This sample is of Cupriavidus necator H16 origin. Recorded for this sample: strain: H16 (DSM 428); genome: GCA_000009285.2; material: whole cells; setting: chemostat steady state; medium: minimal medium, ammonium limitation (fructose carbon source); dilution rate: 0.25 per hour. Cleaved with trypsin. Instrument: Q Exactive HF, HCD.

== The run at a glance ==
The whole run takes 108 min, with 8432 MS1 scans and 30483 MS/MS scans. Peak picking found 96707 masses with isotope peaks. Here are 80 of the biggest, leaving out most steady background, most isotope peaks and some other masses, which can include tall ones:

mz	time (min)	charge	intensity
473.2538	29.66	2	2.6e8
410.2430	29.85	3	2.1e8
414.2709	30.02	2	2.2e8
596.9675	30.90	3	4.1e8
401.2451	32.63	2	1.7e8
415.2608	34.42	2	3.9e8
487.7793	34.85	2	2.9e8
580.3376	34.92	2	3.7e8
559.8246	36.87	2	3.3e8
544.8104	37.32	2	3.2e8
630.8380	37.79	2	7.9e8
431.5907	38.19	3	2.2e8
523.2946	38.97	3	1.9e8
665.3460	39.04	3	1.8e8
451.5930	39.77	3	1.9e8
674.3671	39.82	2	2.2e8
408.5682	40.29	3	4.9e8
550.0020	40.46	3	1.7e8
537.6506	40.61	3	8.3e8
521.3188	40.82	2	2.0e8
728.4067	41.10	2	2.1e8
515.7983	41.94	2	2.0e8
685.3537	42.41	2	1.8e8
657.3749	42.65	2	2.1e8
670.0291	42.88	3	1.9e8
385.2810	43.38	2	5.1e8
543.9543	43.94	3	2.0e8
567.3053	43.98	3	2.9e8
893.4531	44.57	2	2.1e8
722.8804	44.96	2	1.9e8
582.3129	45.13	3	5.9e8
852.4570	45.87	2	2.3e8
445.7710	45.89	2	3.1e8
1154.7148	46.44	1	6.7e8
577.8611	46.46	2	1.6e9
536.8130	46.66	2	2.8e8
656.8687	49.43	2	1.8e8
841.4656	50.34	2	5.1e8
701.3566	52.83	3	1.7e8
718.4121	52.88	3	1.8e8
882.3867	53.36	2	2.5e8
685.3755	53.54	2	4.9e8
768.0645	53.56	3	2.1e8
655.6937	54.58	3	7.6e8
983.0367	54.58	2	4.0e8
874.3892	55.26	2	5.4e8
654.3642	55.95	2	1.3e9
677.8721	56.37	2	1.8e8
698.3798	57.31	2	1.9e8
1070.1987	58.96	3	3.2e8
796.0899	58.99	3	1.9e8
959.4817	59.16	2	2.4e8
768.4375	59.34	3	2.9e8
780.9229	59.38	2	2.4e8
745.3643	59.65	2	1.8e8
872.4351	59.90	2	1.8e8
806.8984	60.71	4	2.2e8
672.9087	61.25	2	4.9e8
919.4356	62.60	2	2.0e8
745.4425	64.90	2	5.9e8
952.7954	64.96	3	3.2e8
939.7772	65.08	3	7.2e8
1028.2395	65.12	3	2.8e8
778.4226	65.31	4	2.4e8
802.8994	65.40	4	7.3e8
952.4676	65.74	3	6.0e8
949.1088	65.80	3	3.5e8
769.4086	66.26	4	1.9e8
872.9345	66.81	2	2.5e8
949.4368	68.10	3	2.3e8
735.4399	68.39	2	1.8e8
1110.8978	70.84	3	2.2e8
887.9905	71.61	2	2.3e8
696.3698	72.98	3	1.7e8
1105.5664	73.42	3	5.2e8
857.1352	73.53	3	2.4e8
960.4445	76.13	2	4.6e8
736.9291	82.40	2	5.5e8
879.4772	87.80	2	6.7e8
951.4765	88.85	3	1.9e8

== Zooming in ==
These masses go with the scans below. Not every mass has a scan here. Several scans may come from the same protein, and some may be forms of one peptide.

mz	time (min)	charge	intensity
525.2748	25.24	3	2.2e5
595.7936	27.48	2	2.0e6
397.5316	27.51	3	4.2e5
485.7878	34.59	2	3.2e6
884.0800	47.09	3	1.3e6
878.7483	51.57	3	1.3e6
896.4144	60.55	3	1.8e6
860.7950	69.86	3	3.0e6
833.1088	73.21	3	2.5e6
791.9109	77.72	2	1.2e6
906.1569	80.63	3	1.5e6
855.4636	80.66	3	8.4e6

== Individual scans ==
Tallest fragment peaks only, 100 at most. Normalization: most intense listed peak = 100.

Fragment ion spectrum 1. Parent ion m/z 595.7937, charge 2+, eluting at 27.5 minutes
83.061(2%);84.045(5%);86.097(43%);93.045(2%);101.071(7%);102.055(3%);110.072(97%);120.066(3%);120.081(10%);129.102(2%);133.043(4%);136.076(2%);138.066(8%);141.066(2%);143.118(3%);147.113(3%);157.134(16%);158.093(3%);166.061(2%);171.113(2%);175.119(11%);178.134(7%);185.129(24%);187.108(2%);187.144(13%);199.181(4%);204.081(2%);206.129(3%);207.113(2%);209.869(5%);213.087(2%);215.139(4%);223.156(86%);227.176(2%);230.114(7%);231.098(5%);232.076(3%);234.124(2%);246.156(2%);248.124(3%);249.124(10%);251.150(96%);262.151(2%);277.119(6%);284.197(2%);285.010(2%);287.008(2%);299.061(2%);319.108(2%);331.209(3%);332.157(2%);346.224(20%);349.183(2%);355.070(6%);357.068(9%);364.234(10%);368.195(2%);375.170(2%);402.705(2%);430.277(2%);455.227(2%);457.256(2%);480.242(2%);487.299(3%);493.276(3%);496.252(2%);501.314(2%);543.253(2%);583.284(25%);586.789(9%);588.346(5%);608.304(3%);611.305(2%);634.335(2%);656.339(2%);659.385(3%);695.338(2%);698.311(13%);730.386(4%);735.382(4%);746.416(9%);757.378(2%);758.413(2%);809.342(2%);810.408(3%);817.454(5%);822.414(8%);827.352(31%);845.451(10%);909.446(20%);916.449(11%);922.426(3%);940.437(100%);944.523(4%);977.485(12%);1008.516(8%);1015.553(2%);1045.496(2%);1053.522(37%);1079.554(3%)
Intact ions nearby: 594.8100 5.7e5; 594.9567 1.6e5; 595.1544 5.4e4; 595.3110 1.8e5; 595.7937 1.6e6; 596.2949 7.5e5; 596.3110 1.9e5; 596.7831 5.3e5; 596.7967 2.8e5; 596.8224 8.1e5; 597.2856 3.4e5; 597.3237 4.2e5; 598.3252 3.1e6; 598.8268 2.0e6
Best hit: HLIEDSFSSR (confident)
Marked peaks:
| m/z | ion |
|---|---|
| 940.44 | y8 |
| 110.07 | imm. H |
| 251.15 | b2 |
| 223.16 | a2 |
| 86.10 | imm. L/I |
| 1053.52 | y9 |
| 827.35 | y7 |
| 583.28 | y5 |
| 346.22 | b3-H2O |
| 698.31 | y6 |
| 175.12 | y1 |
| 364.23 | b3 |
| 120.08 | imm. F |
| 586.79 | p-H2O^2+ |
| 84.05 | imm. E-H2O |
| 199.18 | internal LI-CO |
| 608.30 | b5 |
| 922.43 | y8-H2O |
| 493.28 | b4 |
| 102.06 | imm. E |
| 158.09 | y1-NH3 |
| 349.18 | y3 |
| 809.34 | y7-H2O |
| 262.15 | y2 |
| 496.25 | y4 |
| 695.34 | b6 |
| 332.16 | y3-NH3 |
| 227.18 | internal LI |

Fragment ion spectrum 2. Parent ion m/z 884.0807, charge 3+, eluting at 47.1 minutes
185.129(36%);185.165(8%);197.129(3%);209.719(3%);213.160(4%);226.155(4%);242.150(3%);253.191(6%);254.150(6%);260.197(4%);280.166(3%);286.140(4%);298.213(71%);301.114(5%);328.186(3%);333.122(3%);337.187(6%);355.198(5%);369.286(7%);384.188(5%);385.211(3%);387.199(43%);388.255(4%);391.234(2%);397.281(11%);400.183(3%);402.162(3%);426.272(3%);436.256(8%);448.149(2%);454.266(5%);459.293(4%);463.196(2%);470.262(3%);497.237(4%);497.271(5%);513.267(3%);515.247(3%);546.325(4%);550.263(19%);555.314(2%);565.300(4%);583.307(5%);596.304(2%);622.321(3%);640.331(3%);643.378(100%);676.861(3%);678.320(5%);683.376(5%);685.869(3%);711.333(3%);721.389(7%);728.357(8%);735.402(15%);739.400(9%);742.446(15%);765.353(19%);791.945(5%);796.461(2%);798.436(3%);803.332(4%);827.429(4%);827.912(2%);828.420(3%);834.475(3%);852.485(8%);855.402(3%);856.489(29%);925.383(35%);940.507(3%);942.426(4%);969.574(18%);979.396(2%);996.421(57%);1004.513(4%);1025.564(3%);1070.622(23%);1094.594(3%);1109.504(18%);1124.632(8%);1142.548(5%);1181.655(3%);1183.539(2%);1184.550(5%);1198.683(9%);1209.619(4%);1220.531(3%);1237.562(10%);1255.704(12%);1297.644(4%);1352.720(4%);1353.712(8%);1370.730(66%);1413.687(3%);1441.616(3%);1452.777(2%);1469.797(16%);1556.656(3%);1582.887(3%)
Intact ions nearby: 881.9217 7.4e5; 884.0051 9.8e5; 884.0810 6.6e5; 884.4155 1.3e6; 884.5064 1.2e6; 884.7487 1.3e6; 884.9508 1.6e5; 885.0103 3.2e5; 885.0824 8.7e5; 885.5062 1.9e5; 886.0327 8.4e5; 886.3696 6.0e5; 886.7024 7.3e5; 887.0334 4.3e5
Best hit: GPVTVEGVLNQDGM(+15.99)QLAC(+57.02)SQYPDR (confident)
Marked peaks:
| m/z | ion |
|---|---|
| 996.42 | y8 |
| 387.20 | y3 |
| 925.38 | y7 |
| 765.35 | y6 |
| 550.26 | y4 |
| 1109.50 | y9 |
| 1237.56 | y10 |
| 739.40 | b8 |
| 436.26 | b5-H2O |
| 852.49 | b9 |
| 721.39 | b8-H2O |
| 254.15 | b3 |
| 337.19 | b4-H2O |
| 355.20 | b4 |
| 678.32 | y5 |
| 301.11 | internal QDG |
| 583.31 | b6 |
| 454.27 | b5 |
| 286.14 | internal VEG |
| 1209.62 | b12 |
| 565.30 | b6-H2O |
| 226.16 | a3 |
| 834.48 | b9-H2O |
| 622.32 | b7-H2O |
| 1556.66 | y13 |
| 1094.59 | b11 |
| 426.27 | a5 |
| 1441.62 | y12 |
| 1220.53 | y10-NH3 |
| 640.33 | b7 |
| 385.21 | internal VEGV |
| 333.12 | internal GM(+15.99)Q |
| 448.15 | internal QDGM(+15.99) |
| 463.20 | y7^2+ |
| 555.31 | a6 |
| 979.40 | y8-NH3 |

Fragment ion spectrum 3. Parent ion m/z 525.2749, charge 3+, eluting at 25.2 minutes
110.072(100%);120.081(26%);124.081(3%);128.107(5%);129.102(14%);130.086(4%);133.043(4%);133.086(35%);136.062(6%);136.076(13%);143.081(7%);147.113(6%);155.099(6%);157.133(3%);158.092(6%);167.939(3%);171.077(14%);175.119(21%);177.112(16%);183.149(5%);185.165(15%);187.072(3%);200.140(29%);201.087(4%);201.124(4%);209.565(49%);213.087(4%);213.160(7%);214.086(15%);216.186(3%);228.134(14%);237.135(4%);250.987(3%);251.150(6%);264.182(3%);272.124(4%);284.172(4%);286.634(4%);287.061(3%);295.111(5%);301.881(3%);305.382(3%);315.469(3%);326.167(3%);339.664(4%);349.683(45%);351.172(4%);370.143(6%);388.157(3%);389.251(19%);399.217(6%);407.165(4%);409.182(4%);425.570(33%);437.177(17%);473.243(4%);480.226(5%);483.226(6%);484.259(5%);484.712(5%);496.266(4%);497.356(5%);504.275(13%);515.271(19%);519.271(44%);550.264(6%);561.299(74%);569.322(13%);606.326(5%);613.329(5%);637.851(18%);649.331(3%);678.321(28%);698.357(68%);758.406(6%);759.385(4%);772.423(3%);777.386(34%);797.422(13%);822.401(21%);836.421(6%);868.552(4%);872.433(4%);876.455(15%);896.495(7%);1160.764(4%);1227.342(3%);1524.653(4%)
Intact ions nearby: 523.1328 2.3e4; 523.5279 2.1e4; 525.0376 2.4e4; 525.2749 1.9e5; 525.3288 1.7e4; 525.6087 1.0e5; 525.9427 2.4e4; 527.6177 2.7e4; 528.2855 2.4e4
Best hit: (+26.02)-SGEHLQVVHGDITR (leaning)
Marked peaks:
| m/z | ion |
|---|---|
| 110.07 | imm. H |
| 561.30 | y5 |
| 698.36 | y6 |
| 349.68 | y6^2+ |
| 519.27 | p-H2O^3+ |
| 777.39 | b7 |
| 425.57 | y11^3+ |
| 200.14 | internal QV-CO |
| 678.32 | b6 |
| 175.12 | y1 |
| 389.25 | y3 |
| 637.85 | y11^2+ |
| 437.18 | b4 |
| 876.46 | b8 |
| 171.08 | b2 |
| 228.13 | internal QV |
| 569.32 | y10^2+ |
| 504.28 | y4 |
| 797.42 | y7 |
| 143.08 | a2 |
| 896.50 | y8 |
| 399.22 | y7^2+ |
| 550.26 | b5 |
| 251.15 | internal HL |
| 158.09 | y1-NH3 |
| 237.14 | internal VH |
| 339.66 | b6^2+ |
| 759.39 | b7-H2O |
| 272.12 | a3 |
| 409.18 | a4 |
| 187.07 | internal GE |

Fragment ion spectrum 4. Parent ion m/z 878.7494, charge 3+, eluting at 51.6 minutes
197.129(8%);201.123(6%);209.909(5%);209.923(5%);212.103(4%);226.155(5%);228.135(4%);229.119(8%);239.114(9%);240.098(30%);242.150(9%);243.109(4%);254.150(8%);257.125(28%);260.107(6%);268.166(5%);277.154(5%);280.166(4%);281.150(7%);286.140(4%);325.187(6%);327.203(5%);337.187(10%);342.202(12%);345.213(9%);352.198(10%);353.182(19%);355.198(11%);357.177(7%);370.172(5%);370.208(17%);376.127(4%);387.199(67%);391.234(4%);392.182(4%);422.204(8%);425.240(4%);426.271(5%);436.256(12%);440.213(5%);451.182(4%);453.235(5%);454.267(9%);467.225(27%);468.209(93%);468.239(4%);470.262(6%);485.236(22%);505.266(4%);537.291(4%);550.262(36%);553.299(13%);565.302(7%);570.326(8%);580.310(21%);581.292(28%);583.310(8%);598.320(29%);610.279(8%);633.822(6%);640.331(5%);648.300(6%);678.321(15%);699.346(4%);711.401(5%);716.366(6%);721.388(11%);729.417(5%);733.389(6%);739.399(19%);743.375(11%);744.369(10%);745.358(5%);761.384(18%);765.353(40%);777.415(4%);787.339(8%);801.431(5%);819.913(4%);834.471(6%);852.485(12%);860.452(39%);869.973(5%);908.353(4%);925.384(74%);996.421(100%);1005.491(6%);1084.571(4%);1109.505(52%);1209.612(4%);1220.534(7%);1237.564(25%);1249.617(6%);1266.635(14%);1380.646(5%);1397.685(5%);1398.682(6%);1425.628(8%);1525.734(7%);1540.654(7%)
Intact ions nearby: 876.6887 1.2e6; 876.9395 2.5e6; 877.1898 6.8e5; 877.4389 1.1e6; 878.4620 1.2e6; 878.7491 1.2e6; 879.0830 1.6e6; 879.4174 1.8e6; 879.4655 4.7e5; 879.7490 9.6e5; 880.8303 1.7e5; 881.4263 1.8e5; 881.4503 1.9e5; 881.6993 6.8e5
Compared with scan 2, the neutral mass is about 15.99 Da lighter. The peaks in common include scan 2's y3, y4, y5, y6, y7, y8, y9 and y10. Moved by the same mass: that scan's y12 to 1425.63, y13 to 1540.65.
Best hit: GPVTVEGVLNQDGMQLAC(+57.02)SQYPDR (confident)
Marked peaks:
| m/z | ion |
|---|---|
| 996.42 | y8 |
| 925.38 | y7 |
| 387.20 | y3 |
| 1109.51 | y9 |
| 765.35 | y6 |
| 550.26 | y4 |
| 1237.56 | y10 |
| 739.40 | b8 |
| 678.32 | y5 |
| 1266.64 | b13 |
| 436.26 | b5-H2O |
| 852.49 | b9 |
| 721.39 | b8-H2O |
| 355.20 | b4 |
| 337.19 | b4-H2O |
| 242.15 | internal QL |
| 454.27 | b5 |
| 254.15 | b3 |
| 610.28 | y10-H2O^2+ |
| 583.31 | b6 |
| 229.12 | internal VE |
| 1425.63 | y12 |
| 197.13 | internal PV |
| 1220.53 | y10-NH3 |
| 1525.73 | b15 |
| 1540.65 | y13 |
| 565.30 | b6-H2O |
| 201.12 | internal VT |
| 1249.62 | b13-NH3 |
| 834.47 | b9-H2O |
| 1398.68 | b14 isotope |
| 260.11 | internal MQ |
| 640.33 | b7 |
| 1397.69 | b14 |
| 370.17 | y3-NH3 |
| 711.40 | a8 |
| 327.20 | a4 |
| 426.27 | a5 |
| 1380.65 | b14-NH3 |
| 226.16 | a3 |
| 1209.61 | b12 |
| 908.35 | y7-NH3 |
| 286.14 | internal VEG |
| 376.13 | internal C(+57.02)SQ |
| 228.14 | internal LN |
| 243.11 | internal NQ |

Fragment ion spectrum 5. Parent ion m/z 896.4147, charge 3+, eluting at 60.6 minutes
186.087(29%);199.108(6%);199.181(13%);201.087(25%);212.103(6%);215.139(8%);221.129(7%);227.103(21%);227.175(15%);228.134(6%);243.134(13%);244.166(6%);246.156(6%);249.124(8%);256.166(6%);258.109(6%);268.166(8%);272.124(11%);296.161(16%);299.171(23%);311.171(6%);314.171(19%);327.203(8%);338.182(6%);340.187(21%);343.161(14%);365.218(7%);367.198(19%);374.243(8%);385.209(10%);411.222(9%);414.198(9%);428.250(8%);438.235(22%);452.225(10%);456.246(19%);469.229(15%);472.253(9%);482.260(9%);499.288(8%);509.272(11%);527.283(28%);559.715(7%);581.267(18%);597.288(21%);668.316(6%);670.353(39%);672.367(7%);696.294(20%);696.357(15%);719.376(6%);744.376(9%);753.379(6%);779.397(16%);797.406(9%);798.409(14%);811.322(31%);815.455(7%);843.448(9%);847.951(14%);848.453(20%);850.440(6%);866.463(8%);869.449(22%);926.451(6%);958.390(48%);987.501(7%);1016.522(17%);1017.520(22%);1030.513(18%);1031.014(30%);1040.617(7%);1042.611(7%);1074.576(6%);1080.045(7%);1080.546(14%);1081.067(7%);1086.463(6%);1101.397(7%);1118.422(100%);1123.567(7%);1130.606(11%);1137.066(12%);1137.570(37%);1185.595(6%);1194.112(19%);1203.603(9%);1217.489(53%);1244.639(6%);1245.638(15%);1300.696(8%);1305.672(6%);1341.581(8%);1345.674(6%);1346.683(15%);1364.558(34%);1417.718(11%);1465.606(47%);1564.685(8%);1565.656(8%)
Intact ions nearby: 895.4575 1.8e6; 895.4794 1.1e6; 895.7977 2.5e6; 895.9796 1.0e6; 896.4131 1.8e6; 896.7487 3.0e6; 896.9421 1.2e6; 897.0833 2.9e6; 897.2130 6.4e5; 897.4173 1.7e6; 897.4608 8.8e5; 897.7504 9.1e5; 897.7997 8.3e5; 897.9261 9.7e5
Best hit: EALAAAPEIEQVTFVC(+57.02)FDDENYR (confident)
Marked peaks:
| m/z | ion |
|---|---|
| 1118.42 | y8 |
| 1217.49 | y9 |
| 958.39 | y7 |
| 1465.61 | y11 |
| 1364.56 | y10 |
| 811.32 | y6 |
| 527.28 | b6 |
| 201.09 | b2 |
| 438.24 | b5-H2O |
| 227.10 | internal PE |
| 340.19 | internal PEI |
| 597.29 | internal PEIEQ |
| 696.29 | y5 |
| 848.45 | b9-H2O |
| 367.20 | b4-H2O |
| 456.25 | b5 |
| 314.17 | b3 |
| 581.27 | y4 |
| 296.16 | b3-H2O |
| 696.36 | internal PEIEQV |
| 469.23 | internal PEIE |
| 243.13 | internal EI |
| 509.27 | b6-H2O |
| 452.23 | y3 |
| 385.21 | b4 |
| 411.22 | internal APEI |
| 499.29 | a6 |
| 249.12 | internal TF |
| 1564.69 | y12 |
| 428.25 | a5 |
| 327.20 | internal ALAA |
| 215.14 | internal EI-CO |
| 866.46 | b9 |
| 1101.40 | y8-NH3 |
| 221.13 | internal TF-CO |
| 1123.57 | b11 |
| 559.72 | y8^2+ |
| 258.11 | internal EQ |
| 199.11 | internal PE-CO |
| 338.18 | y2 |
| 228.13 | internal QV |
| 753.38 | b8 |
| 311.17 | internal AAAP |
| 256.17 | internal ALA |
| 1305.67 | b13-H2O |

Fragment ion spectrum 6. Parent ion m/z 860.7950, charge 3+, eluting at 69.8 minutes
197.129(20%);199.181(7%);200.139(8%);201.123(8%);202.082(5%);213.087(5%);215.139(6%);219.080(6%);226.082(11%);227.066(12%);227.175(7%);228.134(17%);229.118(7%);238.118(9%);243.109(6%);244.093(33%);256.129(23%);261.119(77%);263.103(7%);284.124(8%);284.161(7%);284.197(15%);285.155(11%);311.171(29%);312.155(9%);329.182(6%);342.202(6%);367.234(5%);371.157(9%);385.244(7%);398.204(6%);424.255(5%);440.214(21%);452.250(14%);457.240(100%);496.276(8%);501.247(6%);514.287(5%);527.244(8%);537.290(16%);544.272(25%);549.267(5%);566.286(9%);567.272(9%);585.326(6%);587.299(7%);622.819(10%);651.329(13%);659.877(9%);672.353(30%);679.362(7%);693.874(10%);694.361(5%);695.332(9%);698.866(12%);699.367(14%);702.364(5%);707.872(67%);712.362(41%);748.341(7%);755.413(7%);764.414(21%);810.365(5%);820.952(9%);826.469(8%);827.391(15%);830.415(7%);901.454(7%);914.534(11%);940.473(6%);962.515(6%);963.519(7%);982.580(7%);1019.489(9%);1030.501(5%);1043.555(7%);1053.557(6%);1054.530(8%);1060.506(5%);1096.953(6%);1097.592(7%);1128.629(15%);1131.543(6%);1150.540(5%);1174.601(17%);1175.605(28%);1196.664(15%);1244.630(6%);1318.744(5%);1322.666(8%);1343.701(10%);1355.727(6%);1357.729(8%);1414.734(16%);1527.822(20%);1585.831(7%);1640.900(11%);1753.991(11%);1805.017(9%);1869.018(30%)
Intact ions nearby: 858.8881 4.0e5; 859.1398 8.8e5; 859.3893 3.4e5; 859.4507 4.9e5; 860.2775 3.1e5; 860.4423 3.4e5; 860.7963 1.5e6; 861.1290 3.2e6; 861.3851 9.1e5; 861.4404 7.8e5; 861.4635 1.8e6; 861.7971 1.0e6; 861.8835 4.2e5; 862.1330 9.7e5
Best hit: GILTEAQIRDVM(+15.99)ALLLDPASPVNQ (confident)
Marked peaks:
| m/z | ion |
|---|---|
| 457.24 | y4 |
| 261.12 | y2 |
| 707.87 | b13^2+ |
| 712.36 | y7 |
| 244.09 | y2-NH3 |
| 1869.02 | b17 |
| 672.35 | b12^2+ |
| 311.17 | internal PVN |
| 544.27 | y5 |
| 256.13 | internal PAS |
| 440.21 | y4-NH3 |
| 764.41 | b14^2+ |
| 1527.82 | b14 |
| 197.13 | internal PV |
| 1414.73 | b13 |
| 1196.66 | b11 |
| 827.39 | y8 |
| 284.20 | b3 |
| 452.25 | internal PASPV |
| 699.37 | b13-H2O^2+ isotope |
| 698.87 | b13-H2O^2+ |
| 1640.90 | b15 |
| 1753.99 | b16 |
| 1343.70 | b12 |
| 695.33 | y7-NH3 |
| 1805.02 | b17-CH4SO |
| 238.12 | internal PAS-H2O |
| 820.95 | b15^2+ |
| 371.16 | internal DPAS |
| 201.12 | internal LD-CO |
| 826.47 | b8 |
| 527.24 | y5-NH3 |
| 284.12 | internal DPA |
| 496.28 | b5-H2O |
| 227.18 | internal IL |
| 284.16 | internal SPV |
| 1097.59 | b10 |
| 385.24 | b4 |
| 755.41 | b14-H2O^2+ |
| 229.12 | internal LD |
| 199.18 | internal IL-CO |
| 585.33 | b6 |
| 219.08 | internal M(+15.99)A |
| 940.47 | y9 |
| 215.14 | internal LT |
| 398.20 | internal SPVN |
| 243.11 | y2-H2O |
| 342.20 | internal LLD |
| 1053.56 | y10 |
| 810.37 | y8-NH3 |
| 367.23 | b4-H2O |
| 213.09 | internal DP |
| 514.29 | b5 |

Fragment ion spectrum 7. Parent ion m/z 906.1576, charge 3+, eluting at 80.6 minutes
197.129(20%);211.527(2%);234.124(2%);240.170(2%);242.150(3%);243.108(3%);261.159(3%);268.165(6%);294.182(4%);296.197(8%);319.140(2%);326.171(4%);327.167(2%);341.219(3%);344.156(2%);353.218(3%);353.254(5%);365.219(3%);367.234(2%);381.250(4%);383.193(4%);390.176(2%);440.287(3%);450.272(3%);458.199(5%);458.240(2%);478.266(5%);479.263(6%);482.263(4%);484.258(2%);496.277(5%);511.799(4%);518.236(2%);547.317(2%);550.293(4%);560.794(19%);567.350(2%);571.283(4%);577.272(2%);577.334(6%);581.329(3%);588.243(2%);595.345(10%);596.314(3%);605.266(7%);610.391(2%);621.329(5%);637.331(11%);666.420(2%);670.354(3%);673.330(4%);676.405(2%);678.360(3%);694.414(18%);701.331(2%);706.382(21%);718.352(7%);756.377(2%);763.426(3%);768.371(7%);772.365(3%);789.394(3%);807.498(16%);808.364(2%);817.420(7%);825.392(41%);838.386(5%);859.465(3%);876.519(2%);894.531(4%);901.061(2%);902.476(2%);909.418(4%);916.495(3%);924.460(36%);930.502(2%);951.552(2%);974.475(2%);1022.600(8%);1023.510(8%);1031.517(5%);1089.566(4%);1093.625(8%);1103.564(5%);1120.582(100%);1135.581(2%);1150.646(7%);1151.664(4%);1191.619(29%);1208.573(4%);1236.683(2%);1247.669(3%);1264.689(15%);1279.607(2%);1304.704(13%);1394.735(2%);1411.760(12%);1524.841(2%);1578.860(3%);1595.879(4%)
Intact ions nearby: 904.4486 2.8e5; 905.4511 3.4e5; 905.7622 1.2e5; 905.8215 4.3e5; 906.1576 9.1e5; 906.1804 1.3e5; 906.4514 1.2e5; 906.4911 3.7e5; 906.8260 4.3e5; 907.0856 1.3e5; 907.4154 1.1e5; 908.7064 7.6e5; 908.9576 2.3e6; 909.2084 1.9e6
Best hit: no reliable match

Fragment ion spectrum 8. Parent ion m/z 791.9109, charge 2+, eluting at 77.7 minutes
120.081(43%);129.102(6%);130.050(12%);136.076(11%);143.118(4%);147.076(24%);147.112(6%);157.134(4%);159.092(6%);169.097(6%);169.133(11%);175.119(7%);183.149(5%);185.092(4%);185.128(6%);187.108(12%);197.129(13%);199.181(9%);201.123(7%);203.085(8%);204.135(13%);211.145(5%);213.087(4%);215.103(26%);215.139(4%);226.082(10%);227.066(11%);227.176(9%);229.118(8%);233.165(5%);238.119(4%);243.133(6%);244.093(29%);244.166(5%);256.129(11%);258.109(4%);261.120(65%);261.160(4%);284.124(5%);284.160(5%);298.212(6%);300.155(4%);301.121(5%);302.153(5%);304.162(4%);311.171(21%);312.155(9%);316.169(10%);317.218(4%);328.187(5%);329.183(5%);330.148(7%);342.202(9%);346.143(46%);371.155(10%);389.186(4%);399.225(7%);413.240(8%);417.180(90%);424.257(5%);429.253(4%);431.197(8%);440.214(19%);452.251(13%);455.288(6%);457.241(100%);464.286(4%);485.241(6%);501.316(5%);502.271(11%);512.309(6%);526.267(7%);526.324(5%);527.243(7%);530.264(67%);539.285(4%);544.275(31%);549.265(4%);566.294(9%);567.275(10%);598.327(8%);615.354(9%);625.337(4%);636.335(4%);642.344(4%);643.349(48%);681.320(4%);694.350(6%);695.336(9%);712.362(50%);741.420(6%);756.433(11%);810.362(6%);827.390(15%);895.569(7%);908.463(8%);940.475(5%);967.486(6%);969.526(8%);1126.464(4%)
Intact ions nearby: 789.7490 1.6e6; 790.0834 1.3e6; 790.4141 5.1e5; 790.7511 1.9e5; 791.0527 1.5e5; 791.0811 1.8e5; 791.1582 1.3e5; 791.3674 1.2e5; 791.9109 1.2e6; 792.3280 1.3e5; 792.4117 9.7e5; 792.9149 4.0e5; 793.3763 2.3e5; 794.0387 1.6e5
Against scan 6, this peptide measures about 997.56 Da lighter. The peaks in common include that scan's y2, y4, y5, y7, y8 and y9. Moved by the same mass: scan 6's b12 to 346.14 (b3 here), b13 to 417.18 (b4 here), b14 to 530.26 (b5 here), b15 to 643.35 (b6 here), b16 to 756.43 (b7 here).
Best hit: DVMALLLDPASPVNQ (confident)
Marked peaks:
| m/z | ion |
|---|---|
| 457.24 | y4 |
| 417.18 | b4 |
| 530.26 | b5 |
| 261.12 | y2 |
| 712.36 | y7 |
| 643.35 | b6 |
| 346.14 | b3 |
| 544.28 | y5 |
| 244.09 | y2-NH3 |
| 215.10 | b2 |
| 147.08 | y1 |
| 311.17 | internal PVN |
| 440.21 | y4-NH3 |
| 827.39 | y8 |
| 452.25 | internal PASPV |
| 197.13 | internal PV |
| 130.05 | y1-NH3 |
| 187.11 | a2 |
| 756.43 | b7 |
| 502.27 | a5 |
| 256.13 | internal PAS |
| 169.13 | internal PV-CO |
| 371.16 | internal DPAS |
| 316.17 | internal MAL |
| 227.18 | internal LL |
| 615.35 | a6 |
| 199.18 | internal LL-CO |
| 342.20 | internal LLD |
| 695.34 | y7-NH3 |
| 566.29 | internal PASPVN |
| 203.09 | internal MA |
| 229.12 | internal LD |
| 527.24 | y5-NH3 |
| 201.12 | internal LD-CO |
| 526.27 | y5-H2O |
| 185.13 | internal AL |
| 298.21 | internal ALL |
| 455.29 | internal LLLD |
| 694.35 | y7-H2O |
| 810.36 | y8-NH3 |
| 169.10 | internal PA |
| 284.16 | internal SPV |
| 302.15 | internal VMA |
| 284.12 | internal DPA |
| 940.48 | y9 |
| 157.13 | internal AL-CO |
| 238.12 | internal PAS-H2O |
| 429.25 | internal MALL |
| 185.09 | internal SP |
| 213.09 | internal DP |
| 625.34 | b6-H2O |
| 389.19 | a4 |

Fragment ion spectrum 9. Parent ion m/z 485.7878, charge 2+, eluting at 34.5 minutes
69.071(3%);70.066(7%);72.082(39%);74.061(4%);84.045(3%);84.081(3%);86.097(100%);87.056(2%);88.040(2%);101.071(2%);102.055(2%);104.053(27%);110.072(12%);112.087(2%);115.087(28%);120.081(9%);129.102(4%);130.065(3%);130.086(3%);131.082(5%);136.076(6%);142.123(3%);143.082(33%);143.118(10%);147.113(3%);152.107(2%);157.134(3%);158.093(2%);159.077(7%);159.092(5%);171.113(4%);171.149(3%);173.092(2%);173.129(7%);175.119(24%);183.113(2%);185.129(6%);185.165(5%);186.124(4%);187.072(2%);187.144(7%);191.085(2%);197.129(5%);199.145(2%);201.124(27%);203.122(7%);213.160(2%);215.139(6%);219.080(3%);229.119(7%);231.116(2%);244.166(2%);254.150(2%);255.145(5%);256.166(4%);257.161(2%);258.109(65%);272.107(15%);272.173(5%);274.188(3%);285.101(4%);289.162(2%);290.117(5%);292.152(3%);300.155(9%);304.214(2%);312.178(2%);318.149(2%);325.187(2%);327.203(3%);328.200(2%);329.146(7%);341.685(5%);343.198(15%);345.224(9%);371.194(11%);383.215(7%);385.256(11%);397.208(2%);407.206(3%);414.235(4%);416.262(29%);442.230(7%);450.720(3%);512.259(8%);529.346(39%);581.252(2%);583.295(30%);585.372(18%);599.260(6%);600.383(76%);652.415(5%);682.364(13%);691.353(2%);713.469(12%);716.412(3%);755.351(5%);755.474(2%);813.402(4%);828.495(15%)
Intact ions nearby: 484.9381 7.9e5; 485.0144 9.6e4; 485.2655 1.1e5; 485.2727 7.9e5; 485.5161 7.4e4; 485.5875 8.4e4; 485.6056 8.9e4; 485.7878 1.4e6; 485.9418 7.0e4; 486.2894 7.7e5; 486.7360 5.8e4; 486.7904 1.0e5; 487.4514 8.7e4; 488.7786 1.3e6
Best hit: AADIAIAAVR (confident)
Marked peaks:
| m/z | ion |
|---|---|
| 86.10 | imm. L/I |
| 600.38 | y6 |
| 258.11 | b3 |
| 529.35 | y5 |
| 72.08 | imm. V |
| 143.08 | b2 |
| 416.26 | y4 |
| 115.09 | a2 |
| 201.12 | internal DI-CO |
| 175.12 | y1 |
| 828.50 | y8 |
| 343.20 | a4 |
| 713.47 | y7 |
| 371.19 | b4 |
| 143.12 | internal AV-CO |
| 300.16 | internal ADI |
| 345.22 | y3 |
| 159.08 | internal AD-CO |
| 442.23 | b5 |
| 229.12 | internal DI |
| 185.13 | internal IA |
| 171.11 | internal AV |
| 414.24 | a5 |
| 256.17 | internal AIA |
| 274.19 | y2 |
| 327.20 | internal AIAA |
| 157.13 | internal IA-CO |
| 257.16 | y2-NH3 |
| 187.07 | internal AD |
| 158.09 | y1-NH3 |
| 88.04 | imm. D |
| 328.20 | y3-NH3 |
| 112.09 | imm. R-NH3 |

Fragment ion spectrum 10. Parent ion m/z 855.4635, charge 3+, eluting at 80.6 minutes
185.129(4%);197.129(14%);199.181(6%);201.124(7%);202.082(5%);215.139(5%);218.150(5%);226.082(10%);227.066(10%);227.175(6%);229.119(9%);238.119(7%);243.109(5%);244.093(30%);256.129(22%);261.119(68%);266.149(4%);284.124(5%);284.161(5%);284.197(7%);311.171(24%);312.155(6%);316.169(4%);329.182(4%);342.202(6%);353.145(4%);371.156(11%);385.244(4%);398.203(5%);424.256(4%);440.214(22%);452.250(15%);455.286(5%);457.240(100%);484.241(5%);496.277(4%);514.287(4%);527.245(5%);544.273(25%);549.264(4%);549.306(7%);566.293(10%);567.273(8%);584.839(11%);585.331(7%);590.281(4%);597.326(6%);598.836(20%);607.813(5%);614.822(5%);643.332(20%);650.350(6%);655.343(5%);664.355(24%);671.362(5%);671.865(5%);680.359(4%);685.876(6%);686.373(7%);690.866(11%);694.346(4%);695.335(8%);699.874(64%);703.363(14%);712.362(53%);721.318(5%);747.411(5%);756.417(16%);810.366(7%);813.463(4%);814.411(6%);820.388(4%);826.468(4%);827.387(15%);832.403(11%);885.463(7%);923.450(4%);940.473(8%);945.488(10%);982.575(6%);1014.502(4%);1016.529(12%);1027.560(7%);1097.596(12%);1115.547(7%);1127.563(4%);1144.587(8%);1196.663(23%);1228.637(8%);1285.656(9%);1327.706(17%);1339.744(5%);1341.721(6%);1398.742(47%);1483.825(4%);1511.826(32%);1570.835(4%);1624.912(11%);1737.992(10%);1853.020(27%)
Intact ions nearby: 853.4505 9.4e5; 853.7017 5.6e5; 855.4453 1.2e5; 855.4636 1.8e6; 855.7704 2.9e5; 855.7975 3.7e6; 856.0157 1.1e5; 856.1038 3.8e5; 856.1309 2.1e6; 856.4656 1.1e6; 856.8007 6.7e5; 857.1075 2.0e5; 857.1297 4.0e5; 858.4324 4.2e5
Compared with scan 6, this peptide measures about 15.99 Da lighter. Shared peaks include that scan's b10, b11, y2, y4, y5, y7, y8 and y9. Shifted by that mass, divided by the ion's charge: that scan's b12 to 1327.71, b12^2+ to 664.36, b13 to 1398.74, b13^2+ to 699.87, b14 to 1511.83.
Best hit: GILTEAQIRDVMALLLDPASPVNQ (confident)
Marked peaks:
| m/z | ion |
|---|---|
| 457.24 | y4 |
| 261.12 | y2 |
| 699.87 | b13^2+ |
| 712.36 | y7 |
| 1398.74 | b13 |
| 1511.83 | b14 |
| 244.09 | y2-NH3 |
| 1853.02 | b17 |
| 544.27 | y5 |
| 664.36 | b12^2+ |
| 311.17 | internal PVN |
| 1196.66 | b11 |
| 256.13 | internal PAS |
| 440.21 | y4-NH3 |
| 598.84 | b11^2+ |
| 1327.71 | b12 |
| 756.42 | b14^2+ |
| 827.39 | y8 |
| 452.25 | internal PASPV |
| 197.13 | internal PV |
| 1097.60 | b10 |
| 1624.91 | b15 |
| 690.87 | b13-H2O^2+ |
| 371.16 | internal DPAS |
| 566.29 | internal PASPVN |
| 1737.99 | b16 |
| 229.12 | internal LD |
| 940.47 | y9 |
| 695.34 | y7-NH3 |
| 284.20 | b3 |
| 810.37 | y8-NH3 |
| 549.31 | b10^2+ |
| 201.12 | internal LD-CO |
| 238.12 | internal PAS-H2O |
| 227.18 | internal IL |
| 982.58 | b9 |
| 342.20 | internal LLD |
| 199.18 | internal IL-CO |
| 215.14 | internal LT |
| 398.20 | internal SPVN |
| 527.25 | y5-NH3 |
| 243.11 | y2-H2O |
| 284.16 | internal SPV |
| 284.12 | internal DPA |
| 747.41 | b14-H2O^2+ |
| 455.29 | internal LLLD |
| 826.47 | b8 |
| 514.29 | b5 |
| 923.45 | y9-NH3 |
| 694.35 | y7-H2O |
| 1483.83 | a14 |
| 385.24 | b4 |
| 496.28 | b5-H2O |
| 185.13 | internal AL |
| 316.17 | internal MAL |
| 266.15 | internal SPV-H2O |

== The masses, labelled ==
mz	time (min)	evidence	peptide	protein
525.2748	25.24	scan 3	(+26.02)-SGEHLQVVHGDITR (uncertain)	Macro domain-containing protein in gbd 3'region (Q44020), if the peptide is right
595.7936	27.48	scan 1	HLIEDSFSSR	soxX
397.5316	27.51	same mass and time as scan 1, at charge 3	HLIEDSFSSR	soxX
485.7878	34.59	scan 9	AADIAIAAVR	Macro domain-containing protein in gbd 3'region (Q44020)
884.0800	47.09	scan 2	GPVTVEGVLNQDGM(+15.99)QLAC(+57.02)SQYPDR	soxX
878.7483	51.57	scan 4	GPVTVEGVLNQDGMQLAC(+57.02)SQYPDR	soxX
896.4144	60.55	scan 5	EALAAAPEIEQVTFVC(+57.02)FDDENYR	Macro domain-containing protein in gbd 3'region (Q44020)
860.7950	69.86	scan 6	GILTEAQIRDVM(+15.99)ALLLDPASPVNQ	soxX
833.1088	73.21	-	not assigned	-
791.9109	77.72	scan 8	DVMALLLDPASPVNQ	soxX
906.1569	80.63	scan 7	not assigned	-
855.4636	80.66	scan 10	GILTEAQIRDVMALLLDPASPVNQ	soxX

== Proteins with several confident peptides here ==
- Scans 1, 2, 4, 6, 8 and 10: 4 peptides of Sulfur oxidation c-type cytochrome SoxX (soxX, Q0K5U8). These scans cover residues 46-79 and 197-220 of its 220 residues.
- Scans 5 and 9: 2 peptides of Macro domain-containing protein in gbd 3'region (Q44020). These scans cover residues 134-166 of its 173 residues. Scan 3 may belong here too.